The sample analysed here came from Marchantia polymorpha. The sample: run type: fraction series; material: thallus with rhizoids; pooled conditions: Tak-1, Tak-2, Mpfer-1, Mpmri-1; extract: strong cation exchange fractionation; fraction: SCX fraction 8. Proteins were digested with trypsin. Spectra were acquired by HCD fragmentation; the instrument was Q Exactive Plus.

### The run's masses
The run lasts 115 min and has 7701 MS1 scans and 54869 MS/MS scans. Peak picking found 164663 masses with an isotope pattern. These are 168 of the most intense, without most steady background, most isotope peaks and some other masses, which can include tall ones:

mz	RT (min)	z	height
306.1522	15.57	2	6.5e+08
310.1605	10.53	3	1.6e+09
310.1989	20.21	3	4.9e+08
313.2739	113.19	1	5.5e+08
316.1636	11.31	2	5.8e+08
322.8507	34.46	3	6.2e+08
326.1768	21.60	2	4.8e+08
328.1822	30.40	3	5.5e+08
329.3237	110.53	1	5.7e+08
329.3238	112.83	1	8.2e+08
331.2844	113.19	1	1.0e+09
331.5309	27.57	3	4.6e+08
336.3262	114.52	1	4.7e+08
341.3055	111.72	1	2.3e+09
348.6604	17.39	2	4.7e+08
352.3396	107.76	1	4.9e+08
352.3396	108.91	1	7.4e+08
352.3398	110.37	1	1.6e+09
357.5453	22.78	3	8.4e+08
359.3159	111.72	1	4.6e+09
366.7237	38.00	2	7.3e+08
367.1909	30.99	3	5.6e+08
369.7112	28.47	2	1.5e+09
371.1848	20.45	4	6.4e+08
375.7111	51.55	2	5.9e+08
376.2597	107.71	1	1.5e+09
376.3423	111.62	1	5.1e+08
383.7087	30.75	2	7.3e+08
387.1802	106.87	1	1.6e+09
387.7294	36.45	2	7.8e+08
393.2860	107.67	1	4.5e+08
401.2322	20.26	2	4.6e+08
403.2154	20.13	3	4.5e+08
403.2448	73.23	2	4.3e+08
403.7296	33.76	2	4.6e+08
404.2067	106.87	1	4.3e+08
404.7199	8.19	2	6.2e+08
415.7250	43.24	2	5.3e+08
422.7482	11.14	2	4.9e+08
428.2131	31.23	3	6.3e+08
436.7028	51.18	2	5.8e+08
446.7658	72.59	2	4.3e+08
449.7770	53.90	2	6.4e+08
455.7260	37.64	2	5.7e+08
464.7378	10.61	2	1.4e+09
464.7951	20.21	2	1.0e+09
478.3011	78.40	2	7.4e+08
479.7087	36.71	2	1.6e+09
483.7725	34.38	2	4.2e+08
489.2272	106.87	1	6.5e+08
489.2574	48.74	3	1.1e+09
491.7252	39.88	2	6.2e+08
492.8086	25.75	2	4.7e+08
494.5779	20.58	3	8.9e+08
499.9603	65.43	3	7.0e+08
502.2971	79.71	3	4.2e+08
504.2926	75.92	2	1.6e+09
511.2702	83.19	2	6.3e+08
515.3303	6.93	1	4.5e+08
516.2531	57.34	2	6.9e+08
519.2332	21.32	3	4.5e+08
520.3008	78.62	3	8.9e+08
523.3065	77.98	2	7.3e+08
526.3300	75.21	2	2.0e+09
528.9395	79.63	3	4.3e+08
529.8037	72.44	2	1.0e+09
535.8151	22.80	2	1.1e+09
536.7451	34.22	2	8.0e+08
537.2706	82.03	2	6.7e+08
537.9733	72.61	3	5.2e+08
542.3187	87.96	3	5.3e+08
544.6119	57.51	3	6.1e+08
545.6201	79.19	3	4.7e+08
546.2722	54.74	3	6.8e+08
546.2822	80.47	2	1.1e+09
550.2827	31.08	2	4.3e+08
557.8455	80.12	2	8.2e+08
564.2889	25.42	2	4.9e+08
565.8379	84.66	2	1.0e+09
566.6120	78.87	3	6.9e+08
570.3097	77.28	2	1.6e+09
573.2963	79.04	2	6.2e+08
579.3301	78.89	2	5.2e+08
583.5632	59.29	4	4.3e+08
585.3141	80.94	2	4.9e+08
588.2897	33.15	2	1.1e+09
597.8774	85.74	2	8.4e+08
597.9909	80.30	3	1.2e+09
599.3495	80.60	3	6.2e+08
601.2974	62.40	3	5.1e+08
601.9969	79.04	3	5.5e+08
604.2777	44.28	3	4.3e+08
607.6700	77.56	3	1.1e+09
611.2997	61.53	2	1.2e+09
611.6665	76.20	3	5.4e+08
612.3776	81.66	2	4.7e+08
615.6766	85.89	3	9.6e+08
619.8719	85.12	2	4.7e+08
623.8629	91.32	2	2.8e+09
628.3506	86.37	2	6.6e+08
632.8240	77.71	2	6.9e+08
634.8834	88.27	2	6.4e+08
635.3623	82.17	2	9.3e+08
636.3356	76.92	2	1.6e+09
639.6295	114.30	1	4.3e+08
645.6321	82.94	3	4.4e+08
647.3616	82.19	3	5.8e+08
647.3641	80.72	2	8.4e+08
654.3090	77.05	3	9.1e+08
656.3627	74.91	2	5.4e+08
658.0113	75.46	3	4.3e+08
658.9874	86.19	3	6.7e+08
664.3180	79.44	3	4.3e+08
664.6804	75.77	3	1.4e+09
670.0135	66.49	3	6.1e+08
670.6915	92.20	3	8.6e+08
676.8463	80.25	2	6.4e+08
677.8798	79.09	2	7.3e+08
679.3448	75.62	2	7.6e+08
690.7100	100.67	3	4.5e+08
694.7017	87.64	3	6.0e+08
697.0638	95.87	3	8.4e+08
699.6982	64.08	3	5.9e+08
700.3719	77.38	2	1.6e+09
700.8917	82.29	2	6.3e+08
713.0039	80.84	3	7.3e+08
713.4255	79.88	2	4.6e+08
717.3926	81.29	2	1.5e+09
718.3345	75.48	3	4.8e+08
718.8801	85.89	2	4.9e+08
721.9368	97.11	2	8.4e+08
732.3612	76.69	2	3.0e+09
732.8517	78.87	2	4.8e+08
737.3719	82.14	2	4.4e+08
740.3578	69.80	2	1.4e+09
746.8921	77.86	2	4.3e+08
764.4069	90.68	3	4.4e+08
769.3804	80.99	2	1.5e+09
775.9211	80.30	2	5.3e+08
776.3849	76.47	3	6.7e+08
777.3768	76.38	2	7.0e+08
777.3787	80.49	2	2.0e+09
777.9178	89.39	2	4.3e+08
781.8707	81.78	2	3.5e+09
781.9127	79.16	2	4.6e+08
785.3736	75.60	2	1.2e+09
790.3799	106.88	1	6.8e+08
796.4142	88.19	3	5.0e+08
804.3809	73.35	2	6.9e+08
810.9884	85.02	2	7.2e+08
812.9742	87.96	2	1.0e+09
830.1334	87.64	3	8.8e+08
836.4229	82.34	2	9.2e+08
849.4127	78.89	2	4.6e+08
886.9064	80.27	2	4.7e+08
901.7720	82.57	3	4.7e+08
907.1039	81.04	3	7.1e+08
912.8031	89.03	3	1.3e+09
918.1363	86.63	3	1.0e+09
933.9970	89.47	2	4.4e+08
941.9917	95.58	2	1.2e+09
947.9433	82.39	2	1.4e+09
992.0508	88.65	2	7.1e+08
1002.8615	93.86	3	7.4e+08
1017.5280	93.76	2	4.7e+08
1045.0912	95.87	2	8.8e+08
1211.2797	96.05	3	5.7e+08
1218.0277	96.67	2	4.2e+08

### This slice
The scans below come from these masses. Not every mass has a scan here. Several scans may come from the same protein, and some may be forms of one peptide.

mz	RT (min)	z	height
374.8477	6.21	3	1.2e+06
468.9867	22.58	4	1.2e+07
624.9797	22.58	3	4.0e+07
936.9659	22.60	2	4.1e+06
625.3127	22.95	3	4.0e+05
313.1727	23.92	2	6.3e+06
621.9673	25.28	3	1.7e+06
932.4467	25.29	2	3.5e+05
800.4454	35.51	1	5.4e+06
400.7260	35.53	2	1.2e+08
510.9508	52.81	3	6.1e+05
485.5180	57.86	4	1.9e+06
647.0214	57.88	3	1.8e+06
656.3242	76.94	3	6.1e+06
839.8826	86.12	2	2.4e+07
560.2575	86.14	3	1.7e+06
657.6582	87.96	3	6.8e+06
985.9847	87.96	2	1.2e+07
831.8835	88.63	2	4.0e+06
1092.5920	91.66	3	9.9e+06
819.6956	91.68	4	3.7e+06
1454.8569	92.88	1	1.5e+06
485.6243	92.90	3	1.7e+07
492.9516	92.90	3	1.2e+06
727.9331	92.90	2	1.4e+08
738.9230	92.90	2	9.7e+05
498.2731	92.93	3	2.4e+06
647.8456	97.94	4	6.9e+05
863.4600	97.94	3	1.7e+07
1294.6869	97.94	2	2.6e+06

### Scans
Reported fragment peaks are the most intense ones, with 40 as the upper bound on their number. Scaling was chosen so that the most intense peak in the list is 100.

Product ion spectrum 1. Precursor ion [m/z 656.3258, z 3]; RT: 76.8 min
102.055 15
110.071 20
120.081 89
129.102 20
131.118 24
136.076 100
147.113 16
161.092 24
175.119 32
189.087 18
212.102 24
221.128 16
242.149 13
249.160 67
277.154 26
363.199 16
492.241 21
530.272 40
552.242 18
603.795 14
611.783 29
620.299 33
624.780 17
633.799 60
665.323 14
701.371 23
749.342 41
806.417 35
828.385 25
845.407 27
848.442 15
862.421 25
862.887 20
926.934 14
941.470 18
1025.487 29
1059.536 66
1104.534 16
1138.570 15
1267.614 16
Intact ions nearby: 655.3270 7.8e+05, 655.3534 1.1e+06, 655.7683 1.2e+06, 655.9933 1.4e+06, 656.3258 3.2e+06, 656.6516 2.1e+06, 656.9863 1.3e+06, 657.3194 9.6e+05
Peak identities: nothing assigned
Best match: unidentified

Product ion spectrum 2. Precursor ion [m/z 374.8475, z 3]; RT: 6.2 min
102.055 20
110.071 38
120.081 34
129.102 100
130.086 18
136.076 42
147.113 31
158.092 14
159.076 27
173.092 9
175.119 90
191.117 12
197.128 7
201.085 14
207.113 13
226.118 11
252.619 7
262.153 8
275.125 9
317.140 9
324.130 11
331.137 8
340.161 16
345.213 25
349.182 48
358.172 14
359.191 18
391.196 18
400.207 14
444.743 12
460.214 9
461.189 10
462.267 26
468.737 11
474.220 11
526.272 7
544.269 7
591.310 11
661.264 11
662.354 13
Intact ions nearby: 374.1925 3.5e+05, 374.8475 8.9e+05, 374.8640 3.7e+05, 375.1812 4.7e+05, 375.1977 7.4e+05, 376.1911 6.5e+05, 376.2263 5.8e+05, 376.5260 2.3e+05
Peak identities: 175.119 y_1 +R, 262.153 y_2 +S, 349.182 y_3 +S, 462.267 y_4 +L, 591.310 y_5 +E, 662.354 y_6 +A, 400.207 y_7++ +H, 468.737 y_8++ +H, 324.130 b_3 +DAH, 461.189 b_4 +H, 661.264 b_6 +AE, 331.137 b_6++, 158.092 y_1-NH3, 159.076 a_2, 173.092 int. AE-CO, 201.085 int. AE, 275.125 int. HH, 102.055 E immonium, 110.071 H immonium
Best match: DAHHAELSSR
Match confidence: firm, 99%

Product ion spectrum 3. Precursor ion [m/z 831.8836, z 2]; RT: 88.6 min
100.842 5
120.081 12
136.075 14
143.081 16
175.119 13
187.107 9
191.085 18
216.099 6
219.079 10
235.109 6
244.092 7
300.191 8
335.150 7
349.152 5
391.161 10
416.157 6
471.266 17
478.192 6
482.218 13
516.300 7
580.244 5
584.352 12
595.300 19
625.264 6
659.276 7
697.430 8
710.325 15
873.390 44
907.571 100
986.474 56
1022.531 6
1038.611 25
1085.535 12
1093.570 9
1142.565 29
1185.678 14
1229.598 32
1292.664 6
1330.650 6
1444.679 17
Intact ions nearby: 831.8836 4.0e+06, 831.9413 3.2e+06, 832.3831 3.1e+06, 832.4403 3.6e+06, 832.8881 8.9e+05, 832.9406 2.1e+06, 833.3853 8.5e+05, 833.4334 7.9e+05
Peak identities: 175.119 y_1 +R, 335.150 y_2 +C[Carbamidomethyl], 482.218 y_3 +F, 595.300 y_4 +I, 710.325 y_5 +D, 873.390 y_6 +Y, 986.474 y_7 +I, 1085.535 y_8 +V, 1142.565 y_9 +G, 1229.598 y_10 +S, 1330.650 y_11 +T, 1444.679 y_13 +GG, 219.079 b_2 +SM, 416.157 b_5-H2O, 659.276 b_8-H2O, 191.085 a_2, 216.099 int. GGT, 120.081 F immonium, 136.075 Y immonium
Best match: SMGGTSGVIYDIFC[Carbamidomethyl]R
Match confidence: firm, 99%
Further peaks fit a co-eluting peptide: YANEFMPIILPQAR, charge 2, m/z 831.94; its peaks: 235.109 b_2, 349.152 b_3, 471.266 y_4, 478.192 b_4, 584.352 y_5, 625.264 b_5, 697.430 y_6, 907.571 y_8, 1038.611 y_9, 1185.678 y_10

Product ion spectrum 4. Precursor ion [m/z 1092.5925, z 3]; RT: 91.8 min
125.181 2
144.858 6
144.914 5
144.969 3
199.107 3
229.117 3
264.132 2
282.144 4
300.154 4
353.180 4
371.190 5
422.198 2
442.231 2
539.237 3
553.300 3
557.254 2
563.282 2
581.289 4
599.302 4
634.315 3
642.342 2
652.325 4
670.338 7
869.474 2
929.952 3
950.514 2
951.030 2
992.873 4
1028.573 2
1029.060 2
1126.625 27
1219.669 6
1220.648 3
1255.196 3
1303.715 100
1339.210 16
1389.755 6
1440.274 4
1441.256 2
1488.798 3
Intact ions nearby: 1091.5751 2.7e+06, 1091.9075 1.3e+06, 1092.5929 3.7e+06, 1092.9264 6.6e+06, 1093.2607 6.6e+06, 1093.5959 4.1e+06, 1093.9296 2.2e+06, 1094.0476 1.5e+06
Peak identities: 553.300 y_5, 950.514 y_18++, 1028.573 y_20++ +GV, 1126.625 y_22++ +PV, 1219.669 y_23++ +W, 1255.196 y_24++ +A, 1303.715 y_25++ +P, 1339.210 y_26++ +A, 1389.755 y_27++ +T, 1440.274 y_28++ +T, 1488.798 y_29++ +P, 992.873 y_29+++, 229.117 b_2 +LD, 300.154 b_3 +A, 599.302 b_6 +PTT, 670.338 b_7 +A, 282.144 b_3-H2O, 581.289 b_6-H2O, 652.325 b_7-H2O, 642.342 a_7, 199.107 int. PT, 371.190 int. APTT
Best match: LDAPTTAPAWPVGVSGPRPPTTLPFPVPPSPR
Match confidence: good, 90%

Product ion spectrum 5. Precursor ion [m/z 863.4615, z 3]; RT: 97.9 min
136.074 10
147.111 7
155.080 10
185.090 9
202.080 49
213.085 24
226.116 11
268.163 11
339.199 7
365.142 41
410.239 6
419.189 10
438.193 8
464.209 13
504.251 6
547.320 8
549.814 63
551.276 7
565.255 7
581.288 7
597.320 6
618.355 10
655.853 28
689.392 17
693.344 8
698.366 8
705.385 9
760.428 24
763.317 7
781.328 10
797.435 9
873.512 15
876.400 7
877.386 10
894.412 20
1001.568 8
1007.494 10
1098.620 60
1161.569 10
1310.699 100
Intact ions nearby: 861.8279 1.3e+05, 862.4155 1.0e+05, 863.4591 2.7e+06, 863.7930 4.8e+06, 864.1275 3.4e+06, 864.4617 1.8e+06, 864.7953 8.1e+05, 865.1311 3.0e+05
Peak identities: 147.111 y_1 +K, 547.320 y_4 +TWI, 618.355 y_5 +A, 689.392 y_6 +A, 760.428 y_7 +A, 873.512 y_8 +L, 1001.568 y_10 +GA, 1098.620 y_11 +P, 549.814 y_11++, 1310.699 y_13 +PD, 655.853 y_13++, 705.385 y_14++ +V, 202.080 b_2 +SN, 365.142 b_3 +Y, 464.209 b_4 +V, 565.255 b_5 +T, 781.328 b_7 +SE, 894.412 b_8 +I, 1007.494 b_9 +L, 763.317 b_7-H2O, 876.400 b_8-H2O, 877.386 b_8-NH3, 1161.569 b_11-H2O, 155.080 int. PG, 185.090 int. PD-CO, 213.085 int. PD, 226.116 int. PGA, 339.199 int. PGAL, 410.239 int. PGALA, 438.193 int. PDPGA, 551.276 int. PDPGAL, 136.074 Y immonium
Best match: SNYVTSEILATVPDPGALAAATWIK
Match confidence: firm, 99%

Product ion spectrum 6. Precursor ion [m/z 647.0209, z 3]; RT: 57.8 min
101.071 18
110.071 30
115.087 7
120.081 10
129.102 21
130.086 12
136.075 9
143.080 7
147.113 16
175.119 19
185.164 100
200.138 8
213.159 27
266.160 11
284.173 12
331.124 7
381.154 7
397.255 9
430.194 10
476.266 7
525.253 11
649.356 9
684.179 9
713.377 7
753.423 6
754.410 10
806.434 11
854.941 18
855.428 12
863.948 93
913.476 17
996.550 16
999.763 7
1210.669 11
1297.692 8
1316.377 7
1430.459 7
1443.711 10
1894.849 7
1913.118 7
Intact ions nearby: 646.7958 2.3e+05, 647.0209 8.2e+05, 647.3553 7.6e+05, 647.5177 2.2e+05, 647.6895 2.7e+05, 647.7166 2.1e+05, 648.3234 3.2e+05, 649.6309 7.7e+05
Peak identities: 147.113 y_1 +K, 284.173 y_2 +H, 397.255 y_3 +L, 753.423 y_6 +NEI, 996.550 y_8 +KD, 1210.669 y_10 +TI, 1297.692 y_11 +S, 649.356 y_11++, 806.434 y_14++ +SQV, 863.948 y_15++ +D, 913.476 y_16++ +V, 213.159 b_2 +LV, 129.102 y_1-H2O, 130.086 y_1-NH3, 266.160 y_2-H2O, 754.410 y_13-NH3++, 854.941 y_15-H2O++, 855.428 y_15-NH3++, 185.164 a_2, 331.124 int. DSQ, 430.194 int. VDSQ, 101.071 Q immonium, 110.071 H immonium
Best match: LVDSQVSTIKDNEILHK
Match confidence: firm, 99%

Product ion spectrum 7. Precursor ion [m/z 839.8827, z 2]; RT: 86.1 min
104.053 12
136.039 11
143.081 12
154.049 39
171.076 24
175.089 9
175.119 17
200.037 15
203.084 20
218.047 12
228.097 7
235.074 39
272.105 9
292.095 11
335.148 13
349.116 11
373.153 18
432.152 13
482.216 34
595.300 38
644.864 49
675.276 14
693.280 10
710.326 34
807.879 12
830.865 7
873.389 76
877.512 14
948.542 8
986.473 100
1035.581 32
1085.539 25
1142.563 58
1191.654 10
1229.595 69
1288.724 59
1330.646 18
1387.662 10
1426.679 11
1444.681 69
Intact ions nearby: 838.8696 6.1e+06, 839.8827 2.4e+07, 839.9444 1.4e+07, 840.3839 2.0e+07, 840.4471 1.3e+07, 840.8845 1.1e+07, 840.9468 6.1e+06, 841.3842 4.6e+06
Compared with scan 3, the neutral mass is about 16.00 Da heavier. Recurring here: that scan's y_5, y_6, y_7, y_8, y_9, y_10, y_11 and y_13. Moved by the same mass: scan 3's b_2 to 235.074.
Peak identities: 175.119 y_1 +R, 335.148 y_2 +C[Carbamidomethyl], 482.216 y_3 +F, 595.300 y_4 +I, 710.326 y_5 +D, 873.389 y_6 +Y, 986.473 y_7 +I, 1085.539 y_8 +V, 1142.563 y_9 +G, 1229.595 y_10 +S, 1330.646 y_11 +T, 1387.662 y_12 +G, 1444.681 y_13 +G, 235.074 b_2 +SM[Oxidation], 292.095 b_3 +G, 349.116 b_4 +G, 693.280 b_8, 1426.679 y_13-H2O, 171.076 b_2-CH4SO, 228.097 b_3-CH4SO, 432.152 b_5-H2O, 675.276 b_8-H2O, 807.879 precursor-CH4SO++, 830.865 precursor-H2O++, 104.053 M immonium
Best match: SM[Oxidation]GGTSGVIYDIFC[Carbamidomethyl]R
Match confidence: firm, 99%
Further peaks fit a co-eluting peptide: MASTPGVSATLFNALAK, charge 2, m/z 839.95; its peaks: 203.084 b_2, 877.512 y_8, 948.542 y_9, 1035.581 y_10, 1288.724 y_13

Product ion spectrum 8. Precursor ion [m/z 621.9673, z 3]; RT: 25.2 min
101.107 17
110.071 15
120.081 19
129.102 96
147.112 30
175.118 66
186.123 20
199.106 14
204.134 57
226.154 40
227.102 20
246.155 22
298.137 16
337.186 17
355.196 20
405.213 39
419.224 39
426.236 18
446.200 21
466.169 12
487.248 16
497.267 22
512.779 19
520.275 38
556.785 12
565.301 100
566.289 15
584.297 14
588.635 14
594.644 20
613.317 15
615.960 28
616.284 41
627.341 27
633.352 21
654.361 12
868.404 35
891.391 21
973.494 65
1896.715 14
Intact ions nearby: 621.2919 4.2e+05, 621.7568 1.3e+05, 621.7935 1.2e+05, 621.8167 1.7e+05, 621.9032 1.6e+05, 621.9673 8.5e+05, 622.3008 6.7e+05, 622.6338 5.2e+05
Peak identities: 147.112 y_1 +K, 204.134 y_2 +G, 419.224 y_4 +SQ, 520.275 y_5 +T, 633.352 y_6 +L, 973.494 y_9 +PNE, 487.248 y_9++, 565.301 y_10++ +R, 868.404 y_16++, 226.154 b_2 +KP, 355.196 b_3 +E, 426.236 b_4 +A, 497.267 b_5 +A, 584.297 b_6 +S, 891.391 b_8 +C[Trioxidation]R, 446.200 b_8++, 616.284 b_11++ +PNE, 129.102 y_1-H2O, 186.123 y_2-H2O, 556.785 y_10-NH3++, 337.186 b_3-H2O, 566.289 b_6-H2O, 101.107 a_1, 615.960 precursor-H2O+++, 199.106 int. PE-CO, 227.102 int. PE, 298.137 int. PEA, 466.169 int. ASC[Trioxidation]R
Best match: KPEAASC[Trioxidation]RPNELTSQGK
Match confidence: good, 85%

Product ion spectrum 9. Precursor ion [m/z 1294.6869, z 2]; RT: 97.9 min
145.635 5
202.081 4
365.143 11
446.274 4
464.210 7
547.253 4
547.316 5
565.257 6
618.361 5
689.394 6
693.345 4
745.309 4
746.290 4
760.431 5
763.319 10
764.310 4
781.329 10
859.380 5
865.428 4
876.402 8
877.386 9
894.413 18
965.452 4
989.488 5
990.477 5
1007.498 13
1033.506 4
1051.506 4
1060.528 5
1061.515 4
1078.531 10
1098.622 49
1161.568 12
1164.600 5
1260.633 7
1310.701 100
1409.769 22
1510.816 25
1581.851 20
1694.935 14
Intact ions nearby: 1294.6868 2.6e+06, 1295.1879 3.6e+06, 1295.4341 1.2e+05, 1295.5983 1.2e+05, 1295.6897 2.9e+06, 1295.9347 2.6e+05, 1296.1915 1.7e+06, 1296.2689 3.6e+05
The same neutral mass as scan 5, in a different charge state and at about the same time. Shared peaks include scan 5's b_8, b_9, y_4, y_5, y_6, y_7, y_11 and y_13.
Peak identities: 446.274 y_3 +WIK, 547.316 y_4 +T, 618.361 y_5 +A, 689.394 y_6 +A, 760.431 y_7 +A, 1098.622 y_11, 1310.701 y_13 +PD, 1409.769 y_14 +V, 1510.816 y_15 +T, 1581.851 y_16 +A, 1694.935 y_17 +L, 202.081 b_2 +SN, 365.143 b_3 +Y, 464.210 b_4 +V, 565.257 b_5 +T, 781.329 b_7 +SE, 894.413 b_8 +I, 1007.498 b_9 +L, 1078.531 b_10 +A, 547.253 b_5-H2O, 763.319 b_7-H2O, 764.310 b_7-NH3, 876.402 b_8-H2O, 877.386 b_8-NH3, 989.488 b_9-H2O, 990.477 b_9-NH3, 1060.528 b_10-H2O, 1061.515 b_10-NH3, 1161.568 b_11-H2O, 1260.633 b_12-H2O
Best match: SNYVTSEILATVPDPGALAAATWIK
Match confidence: firm, 99%

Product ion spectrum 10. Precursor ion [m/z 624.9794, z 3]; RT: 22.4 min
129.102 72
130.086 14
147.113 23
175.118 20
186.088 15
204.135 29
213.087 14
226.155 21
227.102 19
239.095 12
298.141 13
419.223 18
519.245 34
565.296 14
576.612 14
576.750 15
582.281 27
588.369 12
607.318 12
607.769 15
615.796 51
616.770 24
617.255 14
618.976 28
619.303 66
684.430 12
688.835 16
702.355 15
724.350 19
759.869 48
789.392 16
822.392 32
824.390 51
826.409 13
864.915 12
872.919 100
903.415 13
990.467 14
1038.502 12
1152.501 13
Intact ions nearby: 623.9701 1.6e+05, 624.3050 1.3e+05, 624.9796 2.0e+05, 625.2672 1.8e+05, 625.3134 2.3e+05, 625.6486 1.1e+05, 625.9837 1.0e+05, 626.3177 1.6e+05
Against scan 8, the neutral mass is about 9.04 Da heavier. Recurring here: scan 8's b_2, y_1, y_2, y_4 and y_10++. Shifted by that mass, divided by the ion's charge: scan 8's y_16++ to 872.919.
Peak identities: 147.113 y_1 +K, 204.135 y_2 +G, 419.223 y_4 +SQ, 565.296 y_10++, 688.835 y_12++ +SC[Carbamidomethyl], 724.350 y_13++ +A, 759.869 y_14++ +A, 824.390 y_15++ +E, 872.919 y_16++ +P, 582.281 y_16+++, 226.155 b_2 +KP, 129.102 y_1-H2O, 130.086 y_1-NH3, 618.976 precursor-H2O+++, 619.303 precursor-NH3+++, 186.088 int. QG, 227.102 int. PE, 298.141 int. PEA
Best match: KPEAASC[Carbamidomethyl]RPNELTSQGK
Match confidence: firm, 99%

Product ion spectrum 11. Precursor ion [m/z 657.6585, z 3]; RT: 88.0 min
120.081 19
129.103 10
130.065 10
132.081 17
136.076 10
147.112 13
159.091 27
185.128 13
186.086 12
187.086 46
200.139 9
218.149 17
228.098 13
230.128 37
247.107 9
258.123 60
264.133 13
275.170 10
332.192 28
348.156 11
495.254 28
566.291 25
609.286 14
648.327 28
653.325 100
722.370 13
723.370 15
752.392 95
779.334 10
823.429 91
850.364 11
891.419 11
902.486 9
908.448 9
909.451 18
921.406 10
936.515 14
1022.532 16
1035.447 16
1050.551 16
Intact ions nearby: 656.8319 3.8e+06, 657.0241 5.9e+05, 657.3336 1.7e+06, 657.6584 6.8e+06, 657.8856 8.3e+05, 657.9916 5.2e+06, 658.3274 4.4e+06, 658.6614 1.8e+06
Peak identities: 147.112 y_1 +K, 218.149 y_2 +A, 275.170 y_3 +G, 332.192 y_4 +G, 495.254 y_5 +Y, 566.291 y_6 +A, 653.325 y_7 +S, 752.392 y_8 +V, 823.429 y_9 +A, 936.515 y_10 +L, 1050.551 y_11 +N, 258.123 b_2 +AW, 779.334 b_7, 850.364 b_8 +A, 921.406 b_9 +A, 1035.447 b_10 +N, 129.103 y_1-H2O, 200.139 y_2-H2O, 230.128 a_2, 185.128 int. LA, 186.086 int. AN, 348.156 int. AFE, 120.081 F immonium, 136.076 Y immonium, 159.091 W immonium
Best match: AWSSAFEAANLAVSAYGGAK
Match confidence: firm, 99%

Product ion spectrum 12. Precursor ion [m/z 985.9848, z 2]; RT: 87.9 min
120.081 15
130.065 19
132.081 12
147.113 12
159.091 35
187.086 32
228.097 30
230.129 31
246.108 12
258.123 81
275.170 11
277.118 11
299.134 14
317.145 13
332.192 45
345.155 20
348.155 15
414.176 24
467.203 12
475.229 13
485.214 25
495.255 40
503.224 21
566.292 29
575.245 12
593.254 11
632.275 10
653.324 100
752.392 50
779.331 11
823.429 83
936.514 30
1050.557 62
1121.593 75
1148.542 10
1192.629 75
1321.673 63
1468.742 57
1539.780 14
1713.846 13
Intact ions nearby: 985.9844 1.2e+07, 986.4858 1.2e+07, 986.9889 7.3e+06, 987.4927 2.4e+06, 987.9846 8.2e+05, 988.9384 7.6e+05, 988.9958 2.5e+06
Same neutral mass as scan 11, in a different charge state and at about the same time. Shared peaks include scan 11's y_4, y_5, y_6, y_7, y_8, y_9, y_10 and y_11.
Peak identities: 147.113 y_1 +K, 275.170 y_3 +GA, 332.192 y_4 +G, 495.255 y_5 +Y, 566.292 y_6 +A, 653.324 y_7 +S, 752.392 y_8 +V, 823.429 y_9 +A, 936.514 y_10 +L, 1050.557 y_11 +N, 1121.593 y_12 +A, 1192.629 y_13 +A, 1321.673 y_14 +E, 1468.742 y_15 +F, 1539.780 y_16 +A, 1713.846 y_18 +SS, 258.123 b_2 +AW, 345.155 b_3 +S, 503.224 b_5 +SA, 779.331 b_7 +FE, 1148.542 b_11, 414.176 b_4-H2O, 485.214 b_5-H2O, 230.129 a_2, 475.229 a_5, 228.097 int. SSA-H2O, 246.108 int. SSA, 277.118 int. FE, 348.155 int. AFE, 120.081 F immonium, 159.091 W immonium
Best match: AWSSAFEAANLAVSAYGGAK
Match confidence: firm, 99%

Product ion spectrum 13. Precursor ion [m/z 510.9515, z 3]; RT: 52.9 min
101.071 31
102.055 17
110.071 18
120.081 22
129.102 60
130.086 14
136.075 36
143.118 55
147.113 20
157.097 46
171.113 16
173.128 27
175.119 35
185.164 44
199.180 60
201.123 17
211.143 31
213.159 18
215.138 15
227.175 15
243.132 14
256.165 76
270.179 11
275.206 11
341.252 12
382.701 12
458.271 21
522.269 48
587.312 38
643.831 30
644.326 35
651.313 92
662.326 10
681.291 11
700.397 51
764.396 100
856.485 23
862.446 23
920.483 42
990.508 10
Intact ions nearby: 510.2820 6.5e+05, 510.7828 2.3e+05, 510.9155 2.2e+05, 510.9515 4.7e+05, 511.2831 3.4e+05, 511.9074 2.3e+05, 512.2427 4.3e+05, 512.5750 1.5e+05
Peak identities: 147.113 y_1 +K, 275.206 y_2 +K, 662.326 y_5 +EEE, 862.446 y_7 +SL, 990.508 y_8 +Q, 227.175 b_2 +LL, 129.102 y_1-H2O, 130.086 y_1-NH3, 644.326 y_5-H2O, 643.831 y_11-H2O++, 199.180 a_2, 101.071 Q immonium, 102.055 E immonium
Best match: LLQSVQSLEEEKK
Match confidence: firm, 99%

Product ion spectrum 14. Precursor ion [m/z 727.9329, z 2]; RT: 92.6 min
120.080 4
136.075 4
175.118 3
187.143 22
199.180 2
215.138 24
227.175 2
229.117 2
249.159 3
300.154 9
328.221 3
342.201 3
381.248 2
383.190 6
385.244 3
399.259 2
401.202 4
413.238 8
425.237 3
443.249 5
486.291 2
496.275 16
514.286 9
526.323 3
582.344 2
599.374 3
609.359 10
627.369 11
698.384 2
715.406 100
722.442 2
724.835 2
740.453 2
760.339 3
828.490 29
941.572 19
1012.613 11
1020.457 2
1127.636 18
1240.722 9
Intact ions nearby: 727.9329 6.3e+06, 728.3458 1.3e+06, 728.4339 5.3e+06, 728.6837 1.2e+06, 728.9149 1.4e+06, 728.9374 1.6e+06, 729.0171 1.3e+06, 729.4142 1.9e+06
Peak identities: 175.118 y_1 +R, 715.406 y_7, 828.490 y_8 +I, 941.572 y_9 +L, 1012.613 y_10 +A, 1127.636 y_11 +D, 1240.722 y_12 +L, 215.138 b_2 +TL, 328.221 b_3 +L, 443.249 b_4 +D, 514.286 b_5 +A, 627.369 b_6 +L, 740.453 b_7 +I, 698.384 y_7-NH3, 425.237 b_4-H2O, 496.275 b_5-H2O, 609.359 b_6-H2O, 722.442 b_7-H2O, 187.143 a_2, 486.291 a_5, 599.374 a_6, 199.180 int. LL-CO, 227.175 int. LL, 229.117 int. LD, 300.154 int. LDA, 342.201 int. LLD, 413.238 int. LLDA
Best match: TLLDALIPASTALR
Match confidence: firm, 99%

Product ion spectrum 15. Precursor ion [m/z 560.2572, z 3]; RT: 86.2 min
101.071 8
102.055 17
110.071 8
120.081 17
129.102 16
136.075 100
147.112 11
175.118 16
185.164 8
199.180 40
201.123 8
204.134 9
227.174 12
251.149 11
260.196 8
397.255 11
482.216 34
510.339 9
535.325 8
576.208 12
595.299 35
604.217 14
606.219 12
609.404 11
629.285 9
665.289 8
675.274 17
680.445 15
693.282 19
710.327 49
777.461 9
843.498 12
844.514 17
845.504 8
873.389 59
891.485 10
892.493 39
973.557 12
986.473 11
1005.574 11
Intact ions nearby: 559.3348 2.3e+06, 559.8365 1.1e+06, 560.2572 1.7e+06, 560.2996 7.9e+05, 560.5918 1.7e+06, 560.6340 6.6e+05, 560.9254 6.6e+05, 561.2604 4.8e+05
The same neutral mass as scan 7, in a different charge state and at about the same time. Recurring here: scan 7's b_8, y_1, y_3, y_4, y_5, y_6 and y_7.
Peak identities: 175.118 y_1 +R, 482.216 y_3 +FC[Carbamidomethyl], 595.299 y_4 +I, 710.327 y_5 +D, 873.389 y_6 +Y, 986.473 y_7 +I, 693.282 b_8, 576.208 b_7-H2O, 629.285 b_8-CH4SO, 675.274 b_8-H2O, 665.289 a_8, 120.081 F immonium, 136.075 Y immonium
Best match: SM[Oxidation]GGTSGVIYDIFC[Carbamidomethyl]R
Match confidence: good, 90%

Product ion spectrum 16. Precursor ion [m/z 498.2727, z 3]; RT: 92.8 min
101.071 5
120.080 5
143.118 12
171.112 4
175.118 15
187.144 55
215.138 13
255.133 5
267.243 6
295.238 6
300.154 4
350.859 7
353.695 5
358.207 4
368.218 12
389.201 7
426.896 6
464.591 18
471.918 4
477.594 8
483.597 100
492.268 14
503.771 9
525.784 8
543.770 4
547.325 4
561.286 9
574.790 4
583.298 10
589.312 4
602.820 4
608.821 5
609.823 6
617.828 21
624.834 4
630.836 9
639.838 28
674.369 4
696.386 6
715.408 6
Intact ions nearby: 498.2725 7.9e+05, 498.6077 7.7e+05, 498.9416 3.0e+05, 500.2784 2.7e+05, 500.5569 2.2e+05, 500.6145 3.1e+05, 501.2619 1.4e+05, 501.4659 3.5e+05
Peak identities: 175.118 y_1 +R, 547.325 y_5, 715.408 y_7 +PA, 358.207 y_7++, 583.298 y_11++, 389.201 y_11+++, 639.838 y_12++ +L, 426.896 y_12+++, 696.386 y_13++ +L, 464.591 y_13+++, 215.138 b_2 +TL, 574.790 y_11-NH3++, 630.836 y_12-H2O++, 187.144 a_2, 492.268 precursor-H2O+++
Best match: TLLDALIPASTALR + a calcium ion in place of two protons (+37.947 Da) (site open)
Match confidence: tentative, 40%

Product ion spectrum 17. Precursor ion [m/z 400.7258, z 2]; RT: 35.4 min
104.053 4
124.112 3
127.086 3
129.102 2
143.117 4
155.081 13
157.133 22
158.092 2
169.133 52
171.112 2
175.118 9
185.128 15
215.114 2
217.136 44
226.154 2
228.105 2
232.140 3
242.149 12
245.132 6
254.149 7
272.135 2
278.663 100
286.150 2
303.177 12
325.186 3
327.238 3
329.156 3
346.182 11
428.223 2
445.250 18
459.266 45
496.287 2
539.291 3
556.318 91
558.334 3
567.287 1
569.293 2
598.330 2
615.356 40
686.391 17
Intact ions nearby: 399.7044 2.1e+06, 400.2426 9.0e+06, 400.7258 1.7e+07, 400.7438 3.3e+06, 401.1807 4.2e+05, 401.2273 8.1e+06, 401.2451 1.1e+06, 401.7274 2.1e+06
Peak identities: 175.118 y_1 +R, 232.140 y_2 +G, 303.177 y_3 +A, 459.266 y_5 +GV, 556.318 y_6 +P, 278.663 y_6++, 245.132 b_2 +LM, 158.092 y_1-NH3, 215.114 y_2-NH3, 286.150 y_3-NH3, 539.291 y_6-NH3, 217.136 a_2, 127.086 int. PG-CO, 143.117 int. VA-CO, 155.081 int. PG, 171.112 int. VA, 254.149 int. PGV, 325.186 int. PGVA, 104.053 M immonium
Best match: LMPGVAGR
Match confidence: good, 95%

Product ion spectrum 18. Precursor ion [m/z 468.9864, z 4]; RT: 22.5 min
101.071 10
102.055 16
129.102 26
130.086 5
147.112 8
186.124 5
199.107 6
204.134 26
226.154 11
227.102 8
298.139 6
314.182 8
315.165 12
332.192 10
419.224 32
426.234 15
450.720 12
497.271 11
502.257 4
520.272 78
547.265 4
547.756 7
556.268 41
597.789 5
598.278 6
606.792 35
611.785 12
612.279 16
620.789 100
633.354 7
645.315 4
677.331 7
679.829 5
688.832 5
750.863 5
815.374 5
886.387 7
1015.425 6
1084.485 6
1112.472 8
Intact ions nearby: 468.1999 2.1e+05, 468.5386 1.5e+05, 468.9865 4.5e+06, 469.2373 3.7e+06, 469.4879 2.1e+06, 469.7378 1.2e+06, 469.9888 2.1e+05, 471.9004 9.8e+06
The same neutral mass as scan 10, in a different charge state and at about the same time. Recurring here: scan 10's b_2, y_1, y_2, y_4 and y_12++.
Peak identities: 147.112 y_1 +K, 204.134 y_2 +G, 332.192 y_3 +Q, 419.224 y_4 +S, 520.272 y_5 +T, 633.354 y_6 +L, 645.315 y_11++, 688.832 y_12++ +S, 226.154 b_2 +KP, 426.234 b_4 +EA, 497.271 b_5 +A, 450.720 b_8++ +SC[Carbamidomethyl]R, 556.268 b_10++ +PN, 620.789 b_11++ +E, 677.331 b_12++ +L, 129.102 y_1-H2O, 130.086 y_1-NH3, 186.124 y_2-H2O, 314.182 y_3-H2O, 315.165 y_3-NH3, 502.257 y_5-H2O, 679.829 y_12-H2O++, 750.863 y_14-H2O++, 547.265 b_10-H2O++, 547.756 b_10-NH3++, 611.785 b_11-H2O++, 612.279 b_11-NH3++, 199.107 int. PE-CO, 227.102 int. PE, 298.139 int. PEA, 101.071 Q immonium, 102.055 E immonium
Best match: KPEAASC[Carbamidomethyl]RPNELTSQGK
Match confidence: firm, 99%

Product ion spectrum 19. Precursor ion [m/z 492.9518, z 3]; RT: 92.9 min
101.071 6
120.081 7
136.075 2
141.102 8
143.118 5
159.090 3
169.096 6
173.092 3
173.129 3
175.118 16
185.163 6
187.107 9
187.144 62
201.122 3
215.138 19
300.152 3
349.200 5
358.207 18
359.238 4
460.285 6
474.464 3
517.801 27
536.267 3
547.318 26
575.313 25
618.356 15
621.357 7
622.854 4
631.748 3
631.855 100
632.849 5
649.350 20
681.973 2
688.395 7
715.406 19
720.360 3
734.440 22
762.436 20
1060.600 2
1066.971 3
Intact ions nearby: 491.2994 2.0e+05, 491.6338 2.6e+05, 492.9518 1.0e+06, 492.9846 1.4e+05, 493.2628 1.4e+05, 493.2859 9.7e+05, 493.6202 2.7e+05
Against scan 14, the neutral mass is about 21.98 Da heavier. The peaks in common include scan 14's b_2, y_1 and y_7. Moved by the same mass: that scan's b_5 to 536.267, b_6 to 649.350, b_7 to 762.436.
Peak identities: 175.118 y_1 +R, 359.238 y_3 +AL, 460.285 y_4 +T, 547.318 y_5 +S, 618.356 y_6 +A, 715.406 y_7 +P, 358.207 y_7++, 575.313 y_11++, 631.855 y_12++ +L, 688.395 y_13++ +L, 215.138 b_2 +TL, 536.267 b_5 +LD[Cation:Na]A, 649.350 b_6 +L, 762.436 b_7 +I, 349.200 y_7-H2O++, 622.854 y_12-H2O++, 187.144 a_2, 621.357 a_6, 734.440 a_7, 141.102 int. PA-CO, 169.096 int. PA, 173.092 int. TA
Best match: TLLDALIPASTALR plus a sodium ion in place of a proton (+21.982 Da), site not determined
Match confidence: good, 90%

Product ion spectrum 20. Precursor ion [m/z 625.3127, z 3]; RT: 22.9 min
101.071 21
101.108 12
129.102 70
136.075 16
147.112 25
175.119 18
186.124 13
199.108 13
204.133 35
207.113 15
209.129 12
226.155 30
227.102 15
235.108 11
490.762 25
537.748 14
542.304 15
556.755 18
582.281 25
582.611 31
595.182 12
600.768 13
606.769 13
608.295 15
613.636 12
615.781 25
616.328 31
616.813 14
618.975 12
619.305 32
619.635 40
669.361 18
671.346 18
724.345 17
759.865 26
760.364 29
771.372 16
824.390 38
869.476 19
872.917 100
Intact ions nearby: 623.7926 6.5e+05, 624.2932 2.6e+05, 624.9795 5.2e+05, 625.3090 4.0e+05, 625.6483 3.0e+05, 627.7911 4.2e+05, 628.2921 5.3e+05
Peak identities: 147.112 y_1 +K, 204.133 y_2 +G, 724.345 y_13++, 759.865 y_14++ +A, 824.390 y_15++ +E, 872.917 y_16++ +P, 582.281 y_16+++, 226.155 b_2 +KP, 771.372 b_14++, 129.102 y_1-H2O, 186.124 y_2-H2O, 616.328 y_6-NH3, 209.129 b_2-NH3, 101.108 a_1, 618.975 precursor-H2O+++, 619.305 precursor-NH3+++, 199.108 int. PE-CO, 227.102 int. PE, 101.071 Q immonium, 582.611 y_16+++ M+1, 619.635 precursor-NH3+++ M+1, 760.364 y_14++ M+1
Best match: KPEAASC[Carbamidomethyl]RPNELTSQGK at M+1
Match confidence: good, 90%

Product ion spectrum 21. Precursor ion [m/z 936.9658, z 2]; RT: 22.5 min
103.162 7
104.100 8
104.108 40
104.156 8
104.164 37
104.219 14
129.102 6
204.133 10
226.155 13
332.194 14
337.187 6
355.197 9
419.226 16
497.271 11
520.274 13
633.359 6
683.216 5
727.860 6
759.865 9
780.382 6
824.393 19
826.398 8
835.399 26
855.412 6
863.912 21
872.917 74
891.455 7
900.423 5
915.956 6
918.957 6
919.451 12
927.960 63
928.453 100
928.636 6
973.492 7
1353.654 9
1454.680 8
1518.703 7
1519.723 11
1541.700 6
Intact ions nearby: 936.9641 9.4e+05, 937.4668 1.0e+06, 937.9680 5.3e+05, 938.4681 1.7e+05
Same neutral mass as scan 18, in a different charge state and at about the same time. Recurring here: scan 18's b_2, b_5, y_2, y_3, y_4, y_5 and y_6.
Peak identities: 204.133 y_2 +GK, 332.194 y_3 +Q, 419.226 y_4 +S, 520.274 y_5 +T, 633.359 y_6 +L, 973.492 y_9 +PNE, 1518.703 y_14, 759.865 y_14++, 824.393 y_15++ +E, 872.917 y_16++ +P, 226.155 b_2 +KP, 355.197 b_3 +E, 497.271 b_5 +AA, 900.423 b_8 +SC[Carbamidomethyl]R, 1353.654 b_12, 1454.680 b_13 +T, 727.860 b_13++, 835.399 b_15++ +SQ, 863.912 b_16++ +G, 129.102 y_1-H2O, 337.187 b_3-H2O, 826.398 b_15-H2O++, 855.412 b_16-NH3++, 927.960 precursor-H2O++, 928.453 precursor-NH3++
Best match: KPEAASC[Carbamidomethyl]RPNELTSQGK
Match confidence: firm, 99%

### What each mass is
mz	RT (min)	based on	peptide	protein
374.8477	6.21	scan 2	DAHHAELSSR	Kinesin motor domain-containing protein (A0AAF6AZK1)
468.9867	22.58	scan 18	KPEAASC[Carbamidomethyl]RPNELTSQGK	3,4-dihydroxy-2-butanone kinase (A0A176WEB1)
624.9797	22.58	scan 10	KPEAASC[Carbamidomethyl]RPNELTSQGK	3,4-dihydroxy-2-butanone kinase (A0A176WEB1)
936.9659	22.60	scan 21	KPEAASC[Carbamidomethyl]RPNELTSQGK	3,4-dihydroxy-2-butanone kinase (A0A176WEB1)
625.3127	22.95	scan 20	KPEAASC[Carbamidomethyl]RPNELTSQGK at M+1	3,4-dihydroxy-2-butanone kinase (A0A176WEB1)
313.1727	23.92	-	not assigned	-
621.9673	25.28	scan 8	KPEAASC[Trioxidation]RPNELTSQGK	3,4-dihydroxy-2-butanone kinase (A0A176WEB1)
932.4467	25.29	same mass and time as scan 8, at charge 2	KPEAASC[Trioxidation]RPNELTSQGK	3,4-dihydroxy-2-butanone kinase (A0A176WEB1)
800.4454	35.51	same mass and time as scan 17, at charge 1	LMPGVAGR	3,4-dihydroxy-2-butanone kinase (A0A176WEB1)
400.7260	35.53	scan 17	LMPGVAGR	3,4-dihydroxy-2-butanone kinase (A0A176WEB1)
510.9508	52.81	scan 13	LLQSVQSLEEEKK	Kinesin motor domain-containing protein (A0AAF6AZK1)
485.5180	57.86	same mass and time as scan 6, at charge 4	LVDSQVSTIKDNEILHK	Kinesin motor domain-containing protein (A0AAF6AZK1)
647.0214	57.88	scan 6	LVDSQVSTIKDNEILHK	Kinesin motor domain-containing protein (A0AAF6AZK1)
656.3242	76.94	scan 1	not assigned	-
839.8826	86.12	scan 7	SM[Oxidation]GGTSGVIYDIFC[Carbamidomethyl]R	3,4-dihydroxy-2-butanone kinase (A0A176WEB1)
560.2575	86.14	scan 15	SM[Oxidation]GGTSGVIYDIFC[Carbamidomethyl]R	3,4-dihydroxy-2-butanone kinase (A0A176WEB1)
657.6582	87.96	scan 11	AWSSAFEAANLAVSAYGGAK	3,4-dihydroxy-2-butanone kinase (A0A176WEB1)
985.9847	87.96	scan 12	AWSSAFEAANLAVSAYGGAK	3,4-dihydroxy-2-butanone kinase (A0A176WEB1)
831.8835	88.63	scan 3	SMGGTSGVIYDIFC[Carbamidomethyl]R	3,4-dihydroxy-2-butanone kinase (A0A176WEB1)
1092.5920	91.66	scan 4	LDAPTTAPAWPVGVSGPRPPTTLPFPVPPSPR	3,4-dihydroxy-2-butanone kinase (A0A176WEB1)
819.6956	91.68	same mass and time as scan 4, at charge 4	LDAPTTAPAWPVGVSGPRPPTTLPFPVPPSPR	3,4-dihydroxy-2-butanone kinase (A0A176WEB1)
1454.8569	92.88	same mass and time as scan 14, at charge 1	TLLDALIPASTALR	3,4-dihydroxy-2-butanone kinase (A0A176WEB1)
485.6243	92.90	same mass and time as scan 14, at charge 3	TLLDALIPASTALR	3,4-dihydroxy-2-butanone kinase (A0A176WEB1)
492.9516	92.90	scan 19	TLLDALIPASTALR with a sodium ion in place of a proton (+21.982 Da) (unlocalised)	3,4-dihydroxy-2-butanone kinase (A0A176WEB1)
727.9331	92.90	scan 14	TLLDALIPASTALR	3,4-dihydroxy-2-butanone kinase (A0A176WEB1)
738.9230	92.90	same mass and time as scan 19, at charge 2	TLLDALIPASTALR and a sodium ion in place of a proton (+21.982 Da), position not fixed by the fragments	3,4-dihydroxy-2-butanone kinase (A0A176WEB1)
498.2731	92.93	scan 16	TLLDALIPASTALR and a calcium ion in place of two protons (+37.947 Da), position not fixed by the fragments (only a guess)	3,4-dihydroxy-2-butanone kinase (A0A176WEB1), if the peptide is right
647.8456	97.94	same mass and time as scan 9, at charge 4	SNYVTSEILATVPDPGALAAATWIK	3,4-dihydroxy-2-butanone kinase (A0A176WEB1)
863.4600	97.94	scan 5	SNYVTSEILATVPDPGALAAATWIK	3,4-dihydroxy-2-butanone kinase (A0A176WEB1)
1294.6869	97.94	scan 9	SNYVTSEILATVPDPGALAAATWIK	3,4-dihydroxy-2-butanone kinase (A0A176WEB1)

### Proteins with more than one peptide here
- Scans 2, 6 and 13: 3 peptides of Kinesin motor domain-containing protein (Mp_3g11030, A0AAF6AZK1). These scans cover residues 772-781, 874-890 and 1129-1141 of its 2117 residues.
- Scans 3, 4, 5, 7, 8, 9, 10, 11, 12, 14, 15, 17, 18, 19, 20 and 21: 7 peptides of 3,4-dihydroxy-2-butanone kinase (AXG93_3415s1380, A0A176WEB1). These scans cover residues 331-379, 449-463, 481-500, 505-518 and 547-579 of its 592 residues. Scan 16 may belong here too.